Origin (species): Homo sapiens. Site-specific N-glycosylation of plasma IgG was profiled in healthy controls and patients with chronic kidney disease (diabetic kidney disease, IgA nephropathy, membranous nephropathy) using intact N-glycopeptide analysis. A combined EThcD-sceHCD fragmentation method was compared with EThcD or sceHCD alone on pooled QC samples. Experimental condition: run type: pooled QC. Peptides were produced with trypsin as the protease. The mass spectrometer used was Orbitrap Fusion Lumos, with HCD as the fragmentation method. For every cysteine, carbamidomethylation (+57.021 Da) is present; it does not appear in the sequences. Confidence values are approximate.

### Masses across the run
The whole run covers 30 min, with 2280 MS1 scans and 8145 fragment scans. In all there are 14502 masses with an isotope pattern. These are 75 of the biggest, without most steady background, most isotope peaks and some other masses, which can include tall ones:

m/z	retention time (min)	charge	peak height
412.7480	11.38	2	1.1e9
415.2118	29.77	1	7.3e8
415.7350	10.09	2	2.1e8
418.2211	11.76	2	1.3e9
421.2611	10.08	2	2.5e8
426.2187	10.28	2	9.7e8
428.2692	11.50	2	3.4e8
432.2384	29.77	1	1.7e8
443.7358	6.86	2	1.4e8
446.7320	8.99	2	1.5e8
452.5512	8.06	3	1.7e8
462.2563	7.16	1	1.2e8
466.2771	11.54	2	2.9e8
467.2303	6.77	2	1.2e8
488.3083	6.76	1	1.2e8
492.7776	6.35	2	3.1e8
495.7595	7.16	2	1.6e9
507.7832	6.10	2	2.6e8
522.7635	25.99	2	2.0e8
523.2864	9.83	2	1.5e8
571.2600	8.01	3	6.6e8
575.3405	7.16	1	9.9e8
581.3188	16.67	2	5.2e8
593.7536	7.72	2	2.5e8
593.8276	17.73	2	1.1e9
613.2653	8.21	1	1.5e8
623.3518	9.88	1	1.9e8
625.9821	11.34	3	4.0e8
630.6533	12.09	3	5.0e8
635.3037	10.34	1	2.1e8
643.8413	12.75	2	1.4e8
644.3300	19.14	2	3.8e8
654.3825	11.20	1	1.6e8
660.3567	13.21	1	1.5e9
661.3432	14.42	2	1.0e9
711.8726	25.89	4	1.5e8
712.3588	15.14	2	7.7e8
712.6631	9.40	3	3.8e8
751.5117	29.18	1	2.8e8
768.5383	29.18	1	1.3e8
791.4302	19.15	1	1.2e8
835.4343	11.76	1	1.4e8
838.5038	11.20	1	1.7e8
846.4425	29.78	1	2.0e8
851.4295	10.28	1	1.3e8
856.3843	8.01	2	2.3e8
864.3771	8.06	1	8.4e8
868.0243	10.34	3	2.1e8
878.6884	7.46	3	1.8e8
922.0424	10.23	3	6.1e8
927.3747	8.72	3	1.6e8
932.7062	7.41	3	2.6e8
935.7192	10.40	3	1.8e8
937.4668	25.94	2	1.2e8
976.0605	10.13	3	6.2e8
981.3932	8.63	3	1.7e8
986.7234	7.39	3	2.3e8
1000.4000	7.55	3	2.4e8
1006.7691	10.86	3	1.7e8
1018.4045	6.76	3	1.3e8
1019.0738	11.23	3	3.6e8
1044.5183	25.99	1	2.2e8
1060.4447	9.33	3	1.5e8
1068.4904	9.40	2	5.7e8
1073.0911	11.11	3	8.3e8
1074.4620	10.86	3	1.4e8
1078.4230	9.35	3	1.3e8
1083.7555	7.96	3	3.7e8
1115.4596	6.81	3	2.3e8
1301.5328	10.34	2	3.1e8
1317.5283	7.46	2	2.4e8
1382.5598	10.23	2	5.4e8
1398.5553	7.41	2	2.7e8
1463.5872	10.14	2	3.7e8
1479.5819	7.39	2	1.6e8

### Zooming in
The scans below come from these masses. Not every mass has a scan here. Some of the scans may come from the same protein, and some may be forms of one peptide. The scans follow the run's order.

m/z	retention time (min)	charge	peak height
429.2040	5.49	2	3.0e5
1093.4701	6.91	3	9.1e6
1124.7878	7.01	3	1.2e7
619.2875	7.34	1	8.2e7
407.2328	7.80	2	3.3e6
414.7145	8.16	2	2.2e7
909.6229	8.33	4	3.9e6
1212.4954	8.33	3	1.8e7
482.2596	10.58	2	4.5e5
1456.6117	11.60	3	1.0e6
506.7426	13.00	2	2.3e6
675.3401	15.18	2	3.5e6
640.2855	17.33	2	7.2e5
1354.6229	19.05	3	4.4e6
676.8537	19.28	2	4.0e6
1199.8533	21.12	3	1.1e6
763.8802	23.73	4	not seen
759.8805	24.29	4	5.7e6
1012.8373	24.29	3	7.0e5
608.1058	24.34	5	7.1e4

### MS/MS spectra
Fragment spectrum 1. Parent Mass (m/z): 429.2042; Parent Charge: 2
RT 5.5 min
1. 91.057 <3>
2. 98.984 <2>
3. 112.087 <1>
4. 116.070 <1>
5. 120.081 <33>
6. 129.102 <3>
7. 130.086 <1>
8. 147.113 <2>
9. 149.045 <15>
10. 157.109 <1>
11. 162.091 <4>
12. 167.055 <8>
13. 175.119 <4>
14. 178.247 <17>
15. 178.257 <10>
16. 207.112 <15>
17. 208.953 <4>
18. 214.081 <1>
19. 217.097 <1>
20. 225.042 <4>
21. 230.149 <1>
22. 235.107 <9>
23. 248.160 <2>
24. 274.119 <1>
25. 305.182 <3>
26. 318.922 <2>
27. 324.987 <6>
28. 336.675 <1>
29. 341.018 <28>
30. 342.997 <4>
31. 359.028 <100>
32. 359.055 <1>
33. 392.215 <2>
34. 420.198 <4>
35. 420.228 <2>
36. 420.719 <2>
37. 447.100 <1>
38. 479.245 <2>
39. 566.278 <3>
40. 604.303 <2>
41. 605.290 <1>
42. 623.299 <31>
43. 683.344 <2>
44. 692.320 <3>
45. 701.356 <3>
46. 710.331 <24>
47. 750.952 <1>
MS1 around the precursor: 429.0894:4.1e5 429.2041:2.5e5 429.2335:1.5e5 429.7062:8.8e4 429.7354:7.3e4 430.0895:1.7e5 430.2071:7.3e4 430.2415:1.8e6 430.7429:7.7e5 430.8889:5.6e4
Ions assigned: y_5 479.245, y_6 +S 566.278, y_7 +G 623.299, y_8 +S 710.331, b_2 +FS 235.107, y_7-H2O 605.290, y_8-H2O 692.320, b_2-H2O 217.097, b_3-H2O 274.119, a_2 207.112, parent-H2O^2+ 420.198, imm. F 120.081
Top candidate: FSGSKSGTS
Estimated confidence: confident

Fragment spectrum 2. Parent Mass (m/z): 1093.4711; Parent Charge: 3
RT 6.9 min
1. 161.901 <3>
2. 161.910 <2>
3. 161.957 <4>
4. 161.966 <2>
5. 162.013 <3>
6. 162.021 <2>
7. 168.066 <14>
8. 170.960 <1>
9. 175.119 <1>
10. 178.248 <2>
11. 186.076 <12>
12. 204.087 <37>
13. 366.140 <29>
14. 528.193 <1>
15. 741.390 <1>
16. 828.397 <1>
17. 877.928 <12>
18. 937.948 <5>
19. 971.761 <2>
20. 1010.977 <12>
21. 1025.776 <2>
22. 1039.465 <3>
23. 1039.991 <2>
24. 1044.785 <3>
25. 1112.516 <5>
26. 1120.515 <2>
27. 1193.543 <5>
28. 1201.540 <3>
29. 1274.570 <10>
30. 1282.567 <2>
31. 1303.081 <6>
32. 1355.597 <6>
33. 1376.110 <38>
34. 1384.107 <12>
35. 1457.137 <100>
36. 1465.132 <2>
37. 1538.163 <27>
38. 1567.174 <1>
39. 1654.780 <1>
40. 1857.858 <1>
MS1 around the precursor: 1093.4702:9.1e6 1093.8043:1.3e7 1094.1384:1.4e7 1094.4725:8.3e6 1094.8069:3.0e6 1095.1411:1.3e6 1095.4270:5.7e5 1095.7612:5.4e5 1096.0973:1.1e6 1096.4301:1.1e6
Ions assigned: no ion series assigned
Top candidate: no reliable match

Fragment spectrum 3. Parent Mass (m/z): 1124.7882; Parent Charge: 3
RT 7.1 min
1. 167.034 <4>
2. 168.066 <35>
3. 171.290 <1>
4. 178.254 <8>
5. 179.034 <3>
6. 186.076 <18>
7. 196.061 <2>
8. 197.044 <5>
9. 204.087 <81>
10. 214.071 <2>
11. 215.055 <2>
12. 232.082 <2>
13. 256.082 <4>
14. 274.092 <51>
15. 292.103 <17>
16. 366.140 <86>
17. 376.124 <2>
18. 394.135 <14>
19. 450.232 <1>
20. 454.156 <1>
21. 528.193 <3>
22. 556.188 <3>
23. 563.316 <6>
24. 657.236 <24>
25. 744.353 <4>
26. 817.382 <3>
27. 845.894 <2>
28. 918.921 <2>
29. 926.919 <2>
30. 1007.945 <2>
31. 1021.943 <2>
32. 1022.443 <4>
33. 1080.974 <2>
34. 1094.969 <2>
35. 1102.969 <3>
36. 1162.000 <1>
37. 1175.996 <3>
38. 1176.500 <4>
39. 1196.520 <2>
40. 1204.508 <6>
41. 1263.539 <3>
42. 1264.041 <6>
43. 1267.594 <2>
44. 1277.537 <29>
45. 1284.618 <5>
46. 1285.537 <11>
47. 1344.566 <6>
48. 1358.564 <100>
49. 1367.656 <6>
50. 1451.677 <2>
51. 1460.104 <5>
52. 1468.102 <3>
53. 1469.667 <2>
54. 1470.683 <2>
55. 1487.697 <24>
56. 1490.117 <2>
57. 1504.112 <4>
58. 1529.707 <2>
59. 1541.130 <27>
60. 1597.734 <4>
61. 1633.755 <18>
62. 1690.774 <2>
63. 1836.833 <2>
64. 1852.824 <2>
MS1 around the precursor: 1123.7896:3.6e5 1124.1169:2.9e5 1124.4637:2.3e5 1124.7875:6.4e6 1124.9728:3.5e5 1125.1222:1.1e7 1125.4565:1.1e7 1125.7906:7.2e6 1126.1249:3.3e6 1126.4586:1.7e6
Ions assigned: no ion series assigned
Top candidate: no peptide assigned

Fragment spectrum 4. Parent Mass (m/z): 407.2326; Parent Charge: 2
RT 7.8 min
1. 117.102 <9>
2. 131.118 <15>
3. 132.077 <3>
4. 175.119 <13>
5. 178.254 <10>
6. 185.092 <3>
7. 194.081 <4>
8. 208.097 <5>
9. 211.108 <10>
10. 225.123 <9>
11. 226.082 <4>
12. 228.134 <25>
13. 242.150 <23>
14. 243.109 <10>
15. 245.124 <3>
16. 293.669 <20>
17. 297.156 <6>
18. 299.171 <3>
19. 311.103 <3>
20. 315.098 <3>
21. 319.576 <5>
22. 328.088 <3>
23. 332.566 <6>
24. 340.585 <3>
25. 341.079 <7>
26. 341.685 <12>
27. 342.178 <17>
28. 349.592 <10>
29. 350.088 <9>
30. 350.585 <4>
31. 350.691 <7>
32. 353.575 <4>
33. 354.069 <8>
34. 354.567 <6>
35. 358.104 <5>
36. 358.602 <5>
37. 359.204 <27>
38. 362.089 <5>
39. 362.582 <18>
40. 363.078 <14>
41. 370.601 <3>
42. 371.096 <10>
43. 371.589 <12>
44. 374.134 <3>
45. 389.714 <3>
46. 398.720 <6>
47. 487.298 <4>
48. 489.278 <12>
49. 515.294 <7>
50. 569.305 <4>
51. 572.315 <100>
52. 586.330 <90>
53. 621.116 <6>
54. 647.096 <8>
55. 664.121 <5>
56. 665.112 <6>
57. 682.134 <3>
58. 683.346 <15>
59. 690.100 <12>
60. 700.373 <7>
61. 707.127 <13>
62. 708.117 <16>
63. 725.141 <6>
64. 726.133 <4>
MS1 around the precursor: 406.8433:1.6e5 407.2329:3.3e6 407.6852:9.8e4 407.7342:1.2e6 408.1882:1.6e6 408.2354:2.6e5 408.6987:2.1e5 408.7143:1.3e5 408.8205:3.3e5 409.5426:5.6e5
Ions assigned: y_1 +R 175.119, y_5 489.278, y_6 +P 586.330, y_6^2+ 293.669, b_2 +VQ 228.134, y_6-NH3 569.305, b_2-NH3 211.108, parent-NH3^2+ 398.720
Top candidate: VQPGGSLR
Estimated confidence: doubtful

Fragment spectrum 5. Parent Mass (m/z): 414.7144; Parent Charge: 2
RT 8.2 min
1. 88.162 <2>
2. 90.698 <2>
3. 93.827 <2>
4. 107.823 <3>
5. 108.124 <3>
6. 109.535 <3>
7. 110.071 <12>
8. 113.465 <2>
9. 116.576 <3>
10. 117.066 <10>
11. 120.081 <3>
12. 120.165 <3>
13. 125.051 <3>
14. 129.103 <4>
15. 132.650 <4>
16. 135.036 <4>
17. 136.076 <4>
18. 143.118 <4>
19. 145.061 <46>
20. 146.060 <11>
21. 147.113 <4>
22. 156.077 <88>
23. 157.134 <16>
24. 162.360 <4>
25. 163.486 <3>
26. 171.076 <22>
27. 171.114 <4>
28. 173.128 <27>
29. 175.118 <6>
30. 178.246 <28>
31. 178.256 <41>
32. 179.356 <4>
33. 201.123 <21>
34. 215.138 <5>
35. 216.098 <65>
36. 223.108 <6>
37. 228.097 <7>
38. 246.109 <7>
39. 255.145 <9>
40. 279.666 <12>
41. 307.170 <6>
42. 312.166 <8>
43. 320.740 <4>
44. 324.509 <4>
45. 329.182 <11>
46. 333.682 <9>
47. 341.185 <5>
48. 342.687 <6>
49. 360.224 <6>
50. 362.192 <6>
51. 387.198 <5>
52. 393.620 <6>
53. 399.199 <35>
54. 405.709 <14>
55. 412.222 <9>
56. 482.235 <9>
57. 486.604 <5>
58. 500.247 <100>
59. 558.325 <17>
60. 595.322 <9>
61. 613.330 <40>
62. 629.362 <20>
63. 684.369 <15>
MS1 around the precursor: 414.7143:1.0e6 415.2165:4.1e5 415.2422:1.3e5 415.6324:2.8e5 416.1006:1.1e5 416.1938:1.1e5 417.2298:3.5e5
Ions assigned: y_1 +K 147.113, y_4 +SHE 500.247, b_2 +TV 201.123, b_3 +Q 329.182, y_1-H2O 129.103, y_4-H2O 482.235, a_2 173.128, parent-H2O^2+ 405.709, imm. H 110.071
Top candidate: TVQSHEK
Estimated confidence: tentative

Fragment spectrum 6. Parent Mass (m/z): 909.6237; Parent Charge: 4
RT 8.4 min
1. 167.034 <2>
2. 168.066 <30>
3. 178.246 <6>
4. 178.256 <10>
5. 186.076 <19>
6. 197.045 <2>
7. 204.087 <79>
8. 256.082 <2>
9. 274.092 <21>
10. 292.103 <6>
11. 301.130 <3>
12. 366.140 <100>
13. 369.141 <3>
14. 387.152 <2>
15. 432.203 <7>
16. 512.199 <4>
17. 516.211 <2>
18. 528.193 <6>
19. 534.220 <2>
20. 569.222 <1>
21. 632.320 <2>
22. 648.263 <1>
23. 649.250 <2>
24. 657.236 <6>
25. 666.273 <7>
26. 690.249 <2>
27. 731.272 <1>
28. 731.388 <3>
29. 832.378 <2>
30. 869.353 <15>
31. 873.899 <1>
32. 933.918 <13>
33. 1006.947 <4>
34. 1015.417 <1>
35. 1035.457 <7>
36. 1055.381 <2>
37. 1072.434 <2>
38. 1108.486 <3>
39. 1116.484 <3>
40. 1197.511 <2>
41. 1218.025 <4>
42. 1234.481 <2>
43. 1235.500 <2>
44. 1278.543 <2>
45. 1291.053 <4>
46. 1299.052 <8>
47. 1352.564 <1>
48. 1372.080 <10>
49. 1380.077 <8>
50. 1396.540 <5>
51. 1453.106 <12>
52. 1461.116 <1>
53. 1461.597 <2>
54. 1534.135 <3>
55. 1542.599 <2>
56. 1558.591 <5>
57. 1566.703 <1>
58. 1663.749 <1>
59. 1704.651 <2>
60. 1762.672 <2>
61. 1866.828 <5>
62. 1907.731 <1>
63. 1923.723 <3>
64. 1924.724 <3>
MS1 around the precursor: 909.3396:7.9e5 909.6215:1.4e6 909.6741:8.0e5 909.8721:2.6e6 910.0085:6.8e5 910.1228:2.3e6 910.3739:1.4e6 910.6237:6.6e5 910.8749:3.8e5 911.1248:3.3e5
Ions assigned: y_3 +PCR 432.203, y_5 +TV 632.320, y_6 +V 731.388, b_2 +HY 301.130, b_9-NH3 1015.417, HexNAc-2H2O oxonium 168.066, HexNAc-H2O oxonium 186.076, HexNAc oxonium 204.087, HexHexNAc oxonium 366.140, HexHexNAcFuc oxonium 512.199, Hex2HexNAc oxonium 528.193, Y0^2+ 832.378, Y1^2+ 933.918, Y1+Fuc^2+ 1006.947, Y2^2+ 1035.457, Y2+Fuc^2+ 1108.486, Y3^2+ 1116.484, Y4^2+ 1197.511, Y5^2+ 1278.543, Y0 1663.749, Y1 1866.828
Top candidate: HYTNSSQDVTVPCR, glycosylated (about 1972 Da of glycan, composition uncertain)
Estimated confidence: fairly confident

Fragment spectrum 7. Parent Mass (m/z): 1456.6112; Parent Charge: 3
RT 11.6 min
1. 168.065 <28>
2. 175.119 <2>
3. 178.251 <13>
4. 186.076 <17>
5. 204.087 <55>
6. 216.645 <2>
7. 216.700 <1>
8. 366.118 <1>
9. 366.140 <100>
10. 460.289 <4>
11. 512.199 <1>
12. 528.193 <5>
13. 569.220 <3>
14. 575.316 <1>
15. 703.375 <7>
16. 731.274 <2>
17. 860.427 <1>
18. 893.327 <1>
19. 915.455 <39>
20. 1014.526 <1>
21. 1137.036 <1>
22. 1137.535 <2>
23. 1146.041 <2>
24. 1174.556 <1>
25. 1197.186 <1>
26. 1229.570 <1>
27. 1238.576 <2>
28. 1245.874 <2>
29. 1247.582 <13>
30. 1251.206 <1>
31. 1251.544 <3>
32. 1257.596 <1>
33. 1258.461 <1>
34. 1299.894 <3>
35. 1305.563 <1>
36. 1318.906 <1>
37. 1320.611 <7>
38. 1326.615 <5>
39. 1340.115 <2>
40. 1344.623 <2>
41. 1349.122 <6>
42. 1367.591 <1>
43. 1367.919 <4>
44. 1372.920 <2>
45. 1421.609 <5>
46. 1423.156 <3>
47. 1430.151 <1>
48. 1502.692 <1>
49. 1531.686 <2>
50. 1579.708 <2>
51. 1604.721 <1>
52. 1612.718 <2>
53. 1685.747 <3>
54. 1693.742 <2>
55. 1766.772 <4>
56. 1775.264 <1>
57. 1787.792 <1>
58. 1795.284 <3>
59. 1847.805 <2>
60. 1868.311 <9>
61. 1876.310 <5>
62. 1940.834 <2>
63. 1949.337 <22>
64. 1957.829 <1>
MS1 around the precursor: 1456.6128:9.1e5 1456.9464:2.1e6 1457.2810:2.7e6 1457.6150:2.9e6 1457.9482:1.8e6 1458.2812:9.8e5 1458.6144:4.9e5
Ions assigned: no ion series assigned
Top candidate: unassigned

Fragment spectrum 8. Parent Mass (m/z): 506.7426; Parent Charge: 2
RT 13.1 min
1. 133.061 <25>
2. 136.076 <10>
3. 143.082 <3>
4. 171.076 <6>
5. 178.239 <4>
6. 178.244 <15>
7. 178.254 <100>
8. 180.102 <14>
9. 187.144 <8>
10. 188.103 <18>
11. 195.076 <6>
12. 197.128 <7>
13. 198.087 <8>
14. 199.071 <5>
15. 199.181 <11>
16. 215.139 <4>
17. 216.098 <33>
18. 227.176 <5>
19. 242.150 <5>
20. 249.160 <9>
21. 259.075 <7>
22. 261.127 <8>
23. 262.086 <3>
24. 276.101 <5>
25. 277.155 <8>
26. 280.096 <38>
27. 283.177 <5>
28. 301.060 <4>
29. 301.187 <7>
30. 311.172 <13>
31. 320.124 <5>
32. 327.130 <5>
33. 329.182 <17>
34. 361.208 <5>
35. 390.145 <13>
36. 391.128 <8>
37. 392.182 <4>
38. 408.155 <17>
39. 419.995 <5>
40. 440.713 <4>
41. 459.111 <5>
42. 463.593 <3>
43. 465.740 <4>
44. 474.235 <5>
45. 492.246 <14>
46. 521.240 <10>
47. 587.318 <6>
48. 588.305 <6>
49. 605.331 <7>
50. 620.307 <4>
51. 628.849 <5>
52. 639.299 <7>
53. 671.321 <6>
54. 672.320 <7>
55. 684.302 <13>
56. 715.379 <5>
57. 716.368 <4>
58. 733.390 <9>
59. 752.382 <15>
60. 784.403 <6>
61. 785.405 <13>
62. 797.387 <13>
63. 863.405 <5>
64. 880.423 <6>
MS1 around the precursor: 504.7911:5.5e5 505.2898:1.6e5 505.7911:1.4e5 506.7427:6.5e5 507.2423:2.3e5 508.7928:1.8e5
Ions assigned: y_1 +N 133.061, y_2 +M[Oxidation] 280.096, y_3 +Q 408.155, y_4 +L 521.240, y_5 +Y 684.302, y_6 +L 797.387, b_2 +NT 216.098, b_3 +L 329.182, b_4 +Y 492.246, b_5 +L 605.331, b_6 +Q 733.390, b_7 +M[Oxidation] 880.423, y_2-H2O 262.086, y_3-H2O 390.145, y_3-NH3 391.128, y_5-CH4SO 620.307, b_2-H2O 198.087, b_2-NH3 199.071, b_3-H2O 311.172, b_4-H2O 474.235, b_5-H2O 587.318, b_5-NH3 588.305, b_6-H2O 715.379, b_6-NH3 716.368, b_7-NH3 863.405, a_2 188.103, a_3 301.187, int(TL-CO) 187.144, int(TL-H2O) 197.128, int(TL) 215.139, int(LQ) 242.150, int(LY-CO) 249.160, int(QM[Oxidation]) 276.101, int(LY) 277.155, imm. Y 136.076
Top candidate: NTLYLQM[Oxidation]N
Estimated confidence: confident

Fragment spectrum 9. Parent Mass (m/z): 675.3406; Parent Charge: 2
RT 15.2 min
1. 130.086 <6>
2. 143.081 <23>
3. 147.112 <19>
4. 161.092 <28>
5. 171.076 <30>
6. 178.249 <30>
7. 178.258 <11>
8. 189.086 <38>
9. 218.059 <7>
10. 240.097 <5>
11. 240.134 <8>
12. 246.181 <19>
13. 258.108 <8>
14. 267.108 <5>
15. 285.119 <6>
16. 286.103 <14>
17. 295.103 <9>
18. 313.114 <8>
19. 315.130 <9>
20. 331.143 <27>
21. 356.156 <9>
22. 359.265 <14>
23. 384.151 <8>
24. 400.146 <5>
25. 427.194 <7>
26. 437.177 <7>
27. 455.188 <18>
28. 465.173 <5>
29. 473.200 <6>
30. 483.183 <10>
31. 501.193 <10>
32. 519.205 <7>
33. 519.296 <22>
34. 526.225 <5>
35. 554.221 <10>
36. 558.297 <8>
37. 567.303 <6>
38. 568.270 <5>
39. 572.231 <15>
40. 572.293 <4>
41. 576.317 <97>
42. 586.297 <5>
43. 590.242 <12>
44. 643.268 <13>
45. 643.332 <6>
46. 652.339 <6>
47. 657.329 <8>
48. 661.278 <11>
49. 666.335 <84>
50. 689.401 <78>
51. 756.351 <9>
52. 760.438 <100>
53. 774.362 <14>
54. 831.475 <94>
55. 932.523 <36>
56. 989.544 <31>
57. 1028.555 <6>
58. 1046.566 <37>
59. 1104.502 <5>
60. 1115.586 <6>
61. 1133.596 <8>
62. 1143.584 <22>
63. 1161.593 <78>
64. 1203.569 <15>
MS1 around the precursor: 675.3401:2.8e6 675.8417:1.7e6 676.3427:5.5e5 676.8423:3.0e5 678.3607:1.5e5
Ions assigned: y_1 +K 147.112, y_2 +V 246.181, y_3 +I 359.265, y_4 +C 519.296, y_5 +G 576.317, b_2 +EH 267.108, b_6 774.362, b_9 +GCI 1104.502, b_10 +V 1203.569, y_1-NH3 130.086, b_6-H2O 756.351, parent-H2O^2+ 666.335, int(GCI) 331.143
Top candidate: EHVDRHGCIVK
Estimated confidence: tentative
Close rivals: EHVRDHGCIVK (tentative)
The order of two neighbouring residues is in doubt.

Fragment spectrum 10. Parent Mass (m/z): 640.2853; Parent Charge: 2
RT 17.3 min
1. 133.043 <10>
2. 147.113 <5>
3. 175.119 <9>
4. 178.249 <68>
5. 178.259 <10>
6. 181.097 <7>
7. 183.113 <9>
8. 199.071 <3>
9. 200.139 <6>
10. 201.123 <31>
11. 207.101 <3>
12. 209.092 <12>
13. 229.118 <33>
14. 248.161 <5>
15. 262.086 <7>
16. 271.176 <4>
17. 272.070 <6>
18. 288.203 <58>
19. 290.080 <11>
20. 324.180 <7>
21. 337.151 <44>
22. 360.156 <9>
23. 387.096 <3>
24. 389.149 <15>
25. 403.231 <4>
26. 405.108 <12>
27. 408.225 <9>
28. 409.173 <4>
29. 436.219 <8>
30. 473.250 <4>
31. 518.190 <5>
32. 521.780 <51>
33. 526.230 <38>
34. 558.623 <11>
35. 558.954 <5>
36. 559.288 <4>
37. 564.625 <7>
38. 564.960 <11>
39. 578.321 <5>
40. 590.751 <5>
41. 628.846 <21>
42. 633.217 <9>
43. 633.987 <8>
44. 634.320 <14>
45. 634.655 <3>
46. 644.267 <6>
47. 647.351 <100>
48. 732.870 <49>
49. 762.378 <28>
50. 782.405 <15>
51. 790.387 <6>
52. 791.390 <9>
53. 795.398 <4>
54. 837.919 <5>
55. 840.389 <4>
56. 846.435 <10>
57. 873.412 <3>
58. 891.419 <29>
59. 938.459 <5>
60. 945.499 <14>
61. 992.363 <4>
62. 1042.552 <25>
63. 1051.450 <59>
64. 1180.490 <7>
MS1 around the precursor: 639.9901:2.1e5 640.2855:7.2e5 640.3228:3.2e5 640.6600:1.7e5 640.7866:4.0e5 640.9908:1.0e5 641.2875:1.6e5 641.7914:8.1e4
Ions assigned: y_1 +R 175.119, y_2 +L 288.203, y_3 +D 403.231, y_5 +PF 647.351, y_5^2+ 324.180, y_6 +D 762.378, y_7 +E 891.419, y_8 +C 1051.450, y_8^2+ 526.230, y_9 +E 1180.490, y_9^2+ 590.751, b_2 +VE 229.118, b_3 +C 389.149, b_4 +E 518.190, b_5 +D 633.217, b_8 +PFD 992.363, y_2-NH3 271.176, y_7-H2O 873.412, a_2 201.123, int(EC-CO) 262.086, int(EC-H2O) 272.070, int(EC) 290.080, int(DPF) 360.156, int(CED-H2O) 387.096, int(CED) 405.108, imm. C(cam) 133.043
Top candidate: VECEDPFDLR
Estimated confidence: confident

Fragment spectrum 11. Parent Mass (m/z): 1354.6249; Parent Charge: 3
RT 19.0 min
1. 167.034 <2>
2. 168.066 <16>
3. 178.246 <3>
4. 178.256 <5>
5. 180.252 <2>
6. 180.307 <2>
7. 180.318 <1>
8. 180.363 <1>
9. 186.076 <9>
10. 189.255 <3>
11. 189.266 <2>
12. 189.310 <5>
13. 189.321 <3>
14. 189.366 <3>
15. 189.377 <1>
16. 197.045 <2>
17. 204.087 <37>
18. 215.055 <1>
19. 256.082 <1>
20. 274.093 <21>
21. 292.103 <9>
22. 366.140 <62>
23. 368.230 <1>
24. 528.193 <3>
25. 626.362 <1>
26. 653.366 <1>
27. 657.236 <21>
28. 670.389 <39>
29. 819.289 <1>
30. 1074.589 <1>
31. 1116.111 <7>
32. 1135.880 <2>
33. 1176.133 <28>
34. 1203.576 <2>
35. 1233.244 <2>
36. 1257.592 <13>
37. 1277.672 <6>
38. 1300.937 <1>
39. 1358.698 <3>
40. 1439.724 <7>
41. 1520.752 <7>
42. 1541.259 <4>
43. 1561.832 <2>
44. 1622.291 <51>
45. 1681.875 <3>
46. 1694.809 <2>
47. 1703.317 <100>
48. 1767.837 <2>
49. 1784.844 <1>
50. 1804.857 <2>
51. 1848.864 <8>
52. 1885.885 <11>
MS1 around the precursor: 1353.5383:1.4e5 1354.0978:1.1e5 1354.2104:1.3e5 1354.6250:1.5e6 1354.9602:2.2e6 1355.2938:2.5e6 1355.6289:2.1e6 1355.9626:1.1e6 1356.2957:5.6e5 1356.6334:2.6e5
Ions assigned: no ion series assigned
Top candidate: not identified

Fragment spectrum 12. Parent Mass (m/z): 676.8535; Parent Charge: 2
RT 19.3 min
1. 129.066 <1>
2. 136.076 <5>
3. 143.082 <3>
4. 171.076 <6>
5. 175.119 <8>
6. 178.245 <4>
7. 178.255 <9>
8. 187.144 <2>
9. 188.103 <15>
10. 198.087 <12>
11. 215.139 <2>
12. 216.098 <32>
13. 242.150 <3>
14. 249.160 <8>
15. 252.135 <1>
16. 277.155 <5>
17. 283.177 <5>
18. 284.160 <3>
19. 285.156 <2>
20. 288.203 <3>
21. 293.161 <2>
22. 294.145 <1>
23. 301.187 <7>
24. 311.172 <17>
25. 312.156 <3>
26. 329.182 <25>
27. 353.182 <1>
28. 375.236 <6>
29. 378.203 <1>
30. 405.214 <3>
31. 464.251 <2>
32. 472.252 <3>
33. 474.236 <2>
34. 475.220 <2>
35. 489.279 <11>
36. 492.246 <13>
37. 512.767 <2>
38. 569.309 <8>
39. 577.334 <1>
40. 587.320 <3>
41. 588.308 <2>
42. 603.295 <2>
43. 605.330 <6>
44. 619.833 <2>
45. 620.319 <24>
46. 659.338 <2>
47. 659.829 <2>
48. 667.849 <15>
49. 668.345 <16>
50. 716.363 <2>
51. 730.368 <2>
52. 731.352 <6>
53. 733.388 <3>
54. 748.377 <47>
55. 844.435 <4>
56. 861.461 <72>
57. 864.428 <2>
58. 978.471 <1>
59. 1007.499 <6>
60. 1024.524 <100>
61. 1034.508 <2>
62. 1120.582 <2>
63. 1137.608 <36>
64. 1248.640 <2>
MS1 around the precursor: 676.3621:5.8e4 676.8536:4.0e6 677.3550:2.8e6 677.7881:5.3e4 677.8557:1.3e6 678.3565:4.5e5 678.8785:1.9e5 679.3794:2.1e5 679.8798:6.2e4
Compared with scan 8, the neutral mass is about 340.22 Da heavier. The peaks in common include scan 8's b_2, b_3, b_4, b_5 and b_6. Moved by the same mass: that scan's y_2 to 620.319 (y_5 here), y_3 to 748.377 (y_6 here), y_4 to 861.461 (y_7 here), y_5 to 1024.524 (y_8 here), y_6 to 1137.608 (y_9 here).
Ions assigned: y_1 +R 175.119, y_2 +L 288.203, y_3 +S 375.236, y_4 +N 489.279, y_5 +M 620.319, y_6 +Q 748.377, y_7 +L 861.461, y_8 +Y 1024.524, y_8^2+ 512.767, y_9 +L 1137.608, y_9^2+ 569.309, y_10^2+ +T 619.833, b_2 +NT 216.098, b_3 +L 329.182, b_4 +Y 492.246, b_5 +L 605.330, b_6 +Q 733.388, b_7 +M 864.428, b_8 +N 978.471, y_4-NH3 472.252, y_5-NH3 603.295, y_6-H2O 730.368, y_6-NH3 731.352, y_7-NH3 844.435, y_8-NH3 1007.499, y_9-NH3 1120.582, b_2-H2O 198.087, b_3-H2O 311.172, b_3-NH3 312.156, b_4-H2O 474.236, b_4-NH3 475.220, b_5-H2O 587.320, b_5-NH3 588.308, b_6-NH3 716.363, a_2 188.103, a_3 301.187, a_4 464.251, a_5 577.334, parent-H2O^2+ 667.849, parent-NH3^2+ 668.345, int(TL-CO) 187.144, int(TL) 215.139, int(LQ) 242.150, int(LY-CO) 249.160, int(LY) 277.155, int(TLY) 378.203, int(YLQ) 405.214, imm. Y 136.076
Top candidate: NTLYLQMNSLR
Estimated confidence: confident

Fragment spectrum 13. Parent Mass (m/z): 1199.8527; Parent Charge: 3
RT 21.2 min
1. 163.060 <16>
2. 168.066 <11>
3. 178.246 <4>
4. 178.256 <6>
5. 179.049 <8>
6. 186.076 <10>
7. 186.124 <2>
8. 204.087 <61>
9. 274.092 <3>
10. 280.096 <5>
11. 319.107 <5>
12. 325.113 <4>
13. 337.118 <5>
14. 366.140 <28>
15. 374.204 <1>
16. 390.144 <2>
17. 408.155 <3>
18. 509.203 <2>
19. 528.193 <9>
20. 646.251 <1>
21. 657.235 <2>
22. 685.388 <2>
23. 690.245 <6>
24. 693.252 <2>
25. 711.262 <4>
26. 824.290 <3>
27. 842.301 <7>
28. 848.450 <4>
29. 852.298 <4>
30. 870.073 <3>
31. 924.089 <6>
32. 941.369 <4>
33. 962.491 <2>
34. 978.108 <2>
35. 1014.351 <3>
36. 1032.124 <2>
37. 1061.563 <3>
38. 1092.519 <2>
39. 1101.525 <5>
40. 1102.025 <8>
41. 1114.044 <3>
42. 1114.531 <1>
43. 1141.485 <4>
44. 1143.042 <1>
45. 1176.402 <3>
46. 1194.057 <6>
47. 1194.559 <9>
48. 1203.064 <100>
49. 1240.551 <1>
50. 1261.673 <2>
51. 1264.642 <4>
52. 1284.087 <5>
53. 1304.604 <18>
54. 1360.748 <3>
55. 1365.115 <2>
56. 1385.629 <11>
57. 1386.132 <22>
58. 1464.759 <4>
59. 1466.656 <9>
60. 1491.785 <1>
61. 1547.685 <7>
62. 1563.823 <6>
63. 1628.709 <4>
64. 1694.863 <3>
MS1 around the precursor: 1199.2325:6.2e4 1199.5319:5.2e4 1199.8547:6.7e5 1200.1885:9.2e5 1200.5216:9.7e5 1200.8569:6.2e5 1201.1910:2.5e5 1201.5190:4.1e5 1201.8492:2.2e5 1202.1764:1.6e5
Ions assigned: no ion series assigned
Top candidate: no confident match

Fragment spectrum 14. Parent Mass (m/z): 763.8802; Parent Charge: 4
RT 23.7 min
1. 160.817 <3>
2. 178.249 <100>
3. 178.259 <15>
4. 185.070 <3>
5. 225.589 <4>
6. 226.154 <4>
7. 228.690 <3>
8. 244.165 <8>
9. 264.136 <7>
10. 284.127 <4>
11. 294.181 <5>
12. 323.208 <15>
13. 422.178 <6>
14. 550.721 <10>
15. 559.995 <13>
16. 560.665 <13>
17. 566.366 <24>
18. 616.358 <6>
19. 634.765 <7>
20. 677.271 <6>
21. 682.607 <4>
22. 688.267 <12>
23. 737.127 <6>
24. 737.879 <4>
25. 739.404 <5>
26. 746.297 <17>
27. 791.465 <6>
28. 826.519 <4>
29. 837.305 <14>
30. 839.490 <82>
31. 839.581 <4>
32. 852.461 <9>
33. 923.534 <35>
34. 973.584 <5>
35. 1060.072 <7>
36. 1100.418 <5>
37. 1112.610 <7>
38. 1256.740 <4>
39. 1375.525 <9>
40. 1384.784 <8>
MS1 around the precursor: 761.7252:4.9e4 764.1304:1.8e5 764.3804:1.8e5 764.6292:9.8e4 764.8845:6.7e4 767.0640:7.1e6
Ions assigned: y_2 +PK 244.165, y_5 +PPK 566.366, y_7 +LF 826.519, y_8 +F 973.584, y_11 +PSV 1256.740, y_16^2+ 839.490, y_16^3+ 559.995, y_18^2+ +PA 923.534, y_20^2+ +P[Oxidation]C 1060.072, y_21^3+ +P 739.404, b_5 677.271, b_6 +C 837.305, b_11 1375.525, b_11^2+ 688.267, y_2-H2O 226.154, int(PPV) 294.181, int(PPK) 323.208
Top candidate: KCCVECPP[Oxidation]CPAPPVAGPSVFLFPPKPK
Estimated confidence: doubtful

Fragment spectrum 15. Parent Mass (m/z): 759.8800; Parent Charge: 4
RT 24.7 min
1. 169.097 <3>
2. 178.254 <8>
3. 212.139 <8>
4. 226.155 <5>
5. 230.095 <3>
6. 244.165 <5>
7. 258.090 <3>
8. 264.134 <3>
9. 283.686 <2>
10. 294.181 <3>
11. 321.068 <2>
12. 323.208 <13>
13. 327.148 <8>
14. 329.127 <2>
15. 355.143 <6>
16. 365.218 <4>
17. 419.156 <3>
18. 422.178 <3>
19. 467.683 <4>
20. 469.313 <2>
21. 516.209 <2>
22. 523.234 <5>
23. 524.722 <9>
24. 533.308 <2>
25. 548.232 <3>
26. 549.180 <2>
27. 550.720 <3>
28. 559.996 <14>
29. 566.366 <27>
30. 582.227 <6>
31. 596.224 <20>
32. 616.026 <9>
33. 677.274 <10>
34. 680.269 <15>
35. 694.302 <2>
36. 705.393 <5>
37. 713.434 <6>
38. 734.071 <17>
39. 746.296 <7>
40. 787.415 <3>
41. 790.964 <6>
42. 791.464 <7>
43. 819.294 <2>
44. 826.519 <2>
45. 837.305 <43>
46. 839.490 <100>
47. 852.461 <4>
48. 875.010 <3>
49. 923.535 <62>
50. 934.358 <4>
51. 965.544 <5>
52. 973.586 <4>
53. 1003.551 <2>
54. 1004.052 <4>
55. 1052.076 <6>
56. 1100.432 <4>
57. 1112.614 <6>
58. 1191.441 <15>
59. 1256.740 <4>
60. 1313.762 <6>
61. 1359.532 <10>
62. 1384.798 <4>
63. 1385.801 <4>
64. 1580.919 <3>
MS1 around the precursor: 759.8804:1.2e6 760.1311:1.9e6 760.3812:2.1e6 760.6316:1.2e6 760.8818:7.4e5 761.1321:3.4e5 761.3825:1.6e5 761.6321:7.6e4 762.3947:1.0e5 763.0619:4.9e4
Ions assigned: y_2 +PK 244.165, y_4 +PK 469.313, y_5 +P 566.366, y_5^2+ 283.686, y_6 +F 713.434, y_7 +L 826.519, y_8 +F 973.586, y_11 +PSV 1256.740, y_12 +G 1313.762, y_13 +A 1384.798, y_15 +PV 1580.919, y_15^2+ 790.964, y_16^2+ +P 839.490, y_16^3+ 559.996, y_17^2+ +A 875.010, y_18^2+ +P 923.535, y_18^3+ 616.026, y_19^2+ +C 1003.551, y_20^2+ +P 1052.076, y_21^3+ +P 734.071, y_22^3+ +C 787.415, b_4 548.232, b_5 +E 677.274, b_6 +C 837.305, b_6^2+ 419.156, b_7 +P 934.358, b_7^2+ 467.683, b_8^2+ +P 516.209, b_9 +C 1191.441, b_9^2+ 596.224, b_11 +PA 1359.532, b_11^2+ 680.269, y_2-H2O 226.155, b_6-H2O 819.294, int(PA) 169.097, int(CP-CO) 230.095, int(CP) 258.090, int(PPV) 294.181, int(CC) 321.068, int(PPK) 323.208, int(CPA) 329.127, int(CPP) 355.143, int(APPV) 365.218, int(PPCPA) 523.234, int(PAPPVA) 533.308, int(CCVE) 549.180, y_15^2+ isotope 791.464, y_19^2+ isotope 1004.052, y_13 isotope 1385.801
Top candidate: KCCVECPPCPAPPVAGPSVFLFPPKPK
Estimated confidence: confident

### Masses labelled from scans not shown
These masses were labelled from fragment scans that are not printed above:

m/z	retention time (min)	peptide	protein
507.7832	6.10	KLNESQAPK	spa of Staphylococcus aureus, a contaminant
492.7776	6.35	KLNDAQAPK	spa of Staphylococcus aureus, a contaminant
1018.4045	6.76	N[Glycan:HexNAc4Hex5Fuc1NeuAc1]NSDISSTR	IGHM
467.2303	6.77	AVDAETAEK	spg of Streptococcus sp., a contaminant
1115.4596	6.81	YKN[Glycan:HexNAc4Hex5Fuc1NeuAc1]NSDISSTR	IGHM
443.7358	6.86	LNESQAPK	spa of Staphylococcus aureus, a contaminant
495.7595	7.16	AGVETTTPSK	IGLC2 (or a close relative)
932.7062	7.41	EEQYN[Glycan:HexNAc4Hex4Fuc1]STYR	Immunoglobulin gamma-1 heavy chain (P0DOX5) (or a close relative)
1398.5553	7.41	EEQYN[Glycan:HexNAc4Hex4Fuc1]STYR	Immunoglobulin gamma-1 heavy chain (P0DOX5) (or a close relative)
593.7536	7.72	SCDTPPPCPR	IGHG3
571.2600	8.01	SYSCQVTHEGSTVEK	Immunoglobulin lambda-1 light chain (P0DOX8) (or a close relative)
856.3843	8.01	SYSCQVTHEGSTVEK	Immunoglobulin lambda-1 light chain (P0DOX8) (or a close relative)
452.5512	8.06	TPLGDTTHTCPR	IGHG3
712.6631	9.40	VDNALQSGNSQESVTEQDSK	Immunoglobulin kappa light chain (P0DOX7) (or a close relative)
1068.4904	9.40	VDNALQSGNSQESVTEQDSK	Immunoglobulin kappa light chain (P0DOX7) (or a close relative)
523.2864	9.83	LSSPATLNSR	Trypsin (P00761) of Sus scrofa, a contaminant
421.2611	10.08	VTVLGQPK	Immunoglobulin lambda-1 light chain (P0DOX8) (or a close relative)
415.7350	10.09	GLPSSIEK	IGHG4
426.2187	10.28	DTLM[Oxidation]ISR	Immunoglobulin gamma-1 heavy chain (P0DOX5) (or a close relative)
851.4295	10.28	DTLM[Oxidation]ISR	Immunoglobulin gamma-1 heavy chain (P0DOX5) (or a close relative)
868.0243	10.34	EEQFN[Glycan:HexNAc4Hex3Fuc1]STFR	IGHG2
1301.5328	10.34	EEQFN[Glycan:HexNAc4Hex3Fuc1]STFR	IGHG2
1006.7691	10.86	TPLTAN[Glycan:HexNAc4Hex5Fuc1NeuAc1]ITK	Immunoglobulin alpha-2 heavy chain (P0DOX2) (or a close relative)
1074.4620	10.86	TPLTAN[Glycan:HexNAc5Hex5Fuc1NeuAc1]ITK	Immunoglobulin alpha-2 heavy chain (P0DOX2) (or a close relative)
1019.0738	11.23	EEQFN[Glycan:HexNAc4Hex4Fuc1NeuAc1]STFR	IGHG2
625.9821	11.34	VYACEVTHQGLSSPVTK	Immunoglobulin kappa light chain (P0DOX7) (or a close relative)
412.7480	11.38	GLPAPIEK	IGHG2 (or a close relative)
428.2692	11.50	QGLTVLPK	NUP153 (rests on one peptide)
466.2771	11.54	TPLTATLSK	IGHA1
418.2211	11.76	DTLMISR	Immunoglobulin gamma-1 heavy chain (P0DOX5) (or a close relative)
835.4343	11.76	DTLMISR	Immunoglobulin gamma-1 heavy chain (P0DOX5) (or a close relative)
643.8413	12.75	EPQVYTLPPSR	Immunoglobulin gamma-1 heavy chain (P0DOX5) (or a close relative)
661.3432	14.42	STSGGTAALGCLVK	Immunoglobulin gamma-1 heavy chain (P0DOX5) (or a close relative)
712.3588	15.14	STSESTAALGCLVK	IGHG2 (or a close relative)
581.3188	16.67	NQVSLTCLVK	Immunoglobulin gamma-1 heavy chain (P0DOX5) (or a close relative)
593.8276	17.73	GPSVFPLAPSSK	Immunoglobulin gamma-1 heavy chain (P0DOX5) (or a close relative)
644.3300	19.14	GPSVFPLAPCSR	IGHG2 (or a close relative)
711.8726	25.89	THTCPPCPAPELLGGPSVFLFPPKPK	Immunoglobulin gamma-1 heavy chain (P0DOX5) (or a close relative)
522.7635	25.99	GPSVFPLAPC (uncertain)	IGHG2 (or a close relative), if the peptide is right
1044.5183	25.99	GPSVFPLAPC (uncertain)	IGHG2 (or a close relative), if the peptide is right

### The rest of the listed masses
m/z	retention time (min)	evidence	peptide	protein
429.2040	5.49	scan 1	FSGSKSGTS	IGLV1-44 (or a close relative)
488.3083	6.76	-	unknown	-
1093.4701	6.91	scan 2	unknown	-
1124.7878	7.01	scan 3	unknown	-
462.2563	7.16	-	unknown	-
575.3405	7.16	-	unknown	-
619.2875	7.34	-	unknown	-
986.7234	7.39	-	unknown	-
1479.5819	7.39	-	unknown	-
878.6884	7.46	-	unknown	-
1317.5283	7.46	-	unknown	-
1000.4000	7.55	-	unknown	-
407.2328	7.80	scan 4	VQPGGSLR (only a guess)	IGHV3-7 (or a close relative), if the peptide is right
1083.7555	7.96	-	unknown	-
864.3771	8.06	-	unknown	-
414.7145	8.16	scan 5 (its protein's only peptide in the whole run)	TVQSHEK (only a guess)	TRAPPC11, if the peptide is right (rests on one peptide)
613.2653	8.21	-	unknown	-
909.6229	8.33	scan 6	HYTNSSQDVTVPCR with an N-glycan of about 1972 Da, composition not settled	Immunoglobulin alpha-2 heavy chain (P0DOX2) (or a close relative)
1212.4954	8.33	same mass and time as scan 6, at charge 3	HYTNSSQDVTVPCR carrying about 1972 Da of N-glycan of unsettled composition	Immunoglobulin alpha-2 heavy chain (P0DOX2) (or a close relative)
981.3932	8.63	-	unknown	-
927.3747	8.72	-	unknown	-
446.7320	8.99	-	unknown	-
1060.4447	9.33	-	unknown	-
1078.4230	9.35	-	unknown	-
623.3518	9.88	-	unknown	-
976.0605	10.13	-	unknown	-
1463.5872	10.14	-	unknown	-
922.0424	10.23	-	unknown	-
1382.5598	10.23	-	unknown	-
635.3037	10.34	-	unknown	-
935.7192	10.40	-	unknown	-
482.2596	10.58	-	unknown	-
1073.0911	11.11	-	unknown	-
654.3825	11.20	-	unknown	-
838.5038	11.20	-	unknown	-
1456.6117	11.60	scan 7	unknown	-
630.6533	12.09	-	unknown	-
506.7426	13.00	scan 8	NTLYLQM[Oxidation]N	IGHV3-23 (or a close relative)
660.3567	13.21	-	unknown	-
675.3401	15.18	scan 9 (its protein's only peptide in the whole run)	EHVDRHGCIVK (uncertain)	KCNQ2, if the peptide is right (rests on one peptide)
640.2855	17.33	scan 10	VECEDPFDLR	CD5L
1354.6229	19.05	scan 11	unknown	-
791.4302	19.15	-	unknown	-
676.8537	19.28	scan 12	NTLYLQMNSLR	IGHV3-23 (or a close relative)
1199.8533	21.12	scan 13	unknown	-
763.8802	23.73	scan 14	KCCVECPP[Oxidation]CPAPPVAGPSVFLFPPKPK (only a guess)	IGHG2, if the peptide is right
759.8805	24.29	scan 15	KCCVECPPCPAPPVAGPSVFLFPPKPK	IGHG2
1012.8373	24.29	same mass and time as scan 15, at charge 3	KCCVECPPCPAPPVAGPSVFLFPPKPK	IGHG2
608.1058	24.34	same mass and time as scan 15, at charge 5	KCCVECPPCPAPPVAGPSVFLFPPKPK	IGHG2
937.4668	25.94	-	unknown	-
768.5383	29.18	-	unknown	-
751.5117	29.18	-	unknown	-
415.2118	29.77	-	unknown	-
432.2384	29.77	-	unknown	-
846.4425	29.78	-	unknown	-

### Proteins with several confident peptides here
- Scans 8 and 12: 2 peptides of Immunoglobulin heavy variable 3-23 (IGHV3-23, P01764). These scans cover residues 96-106 of its 117 residues. Each could also come from a close relative.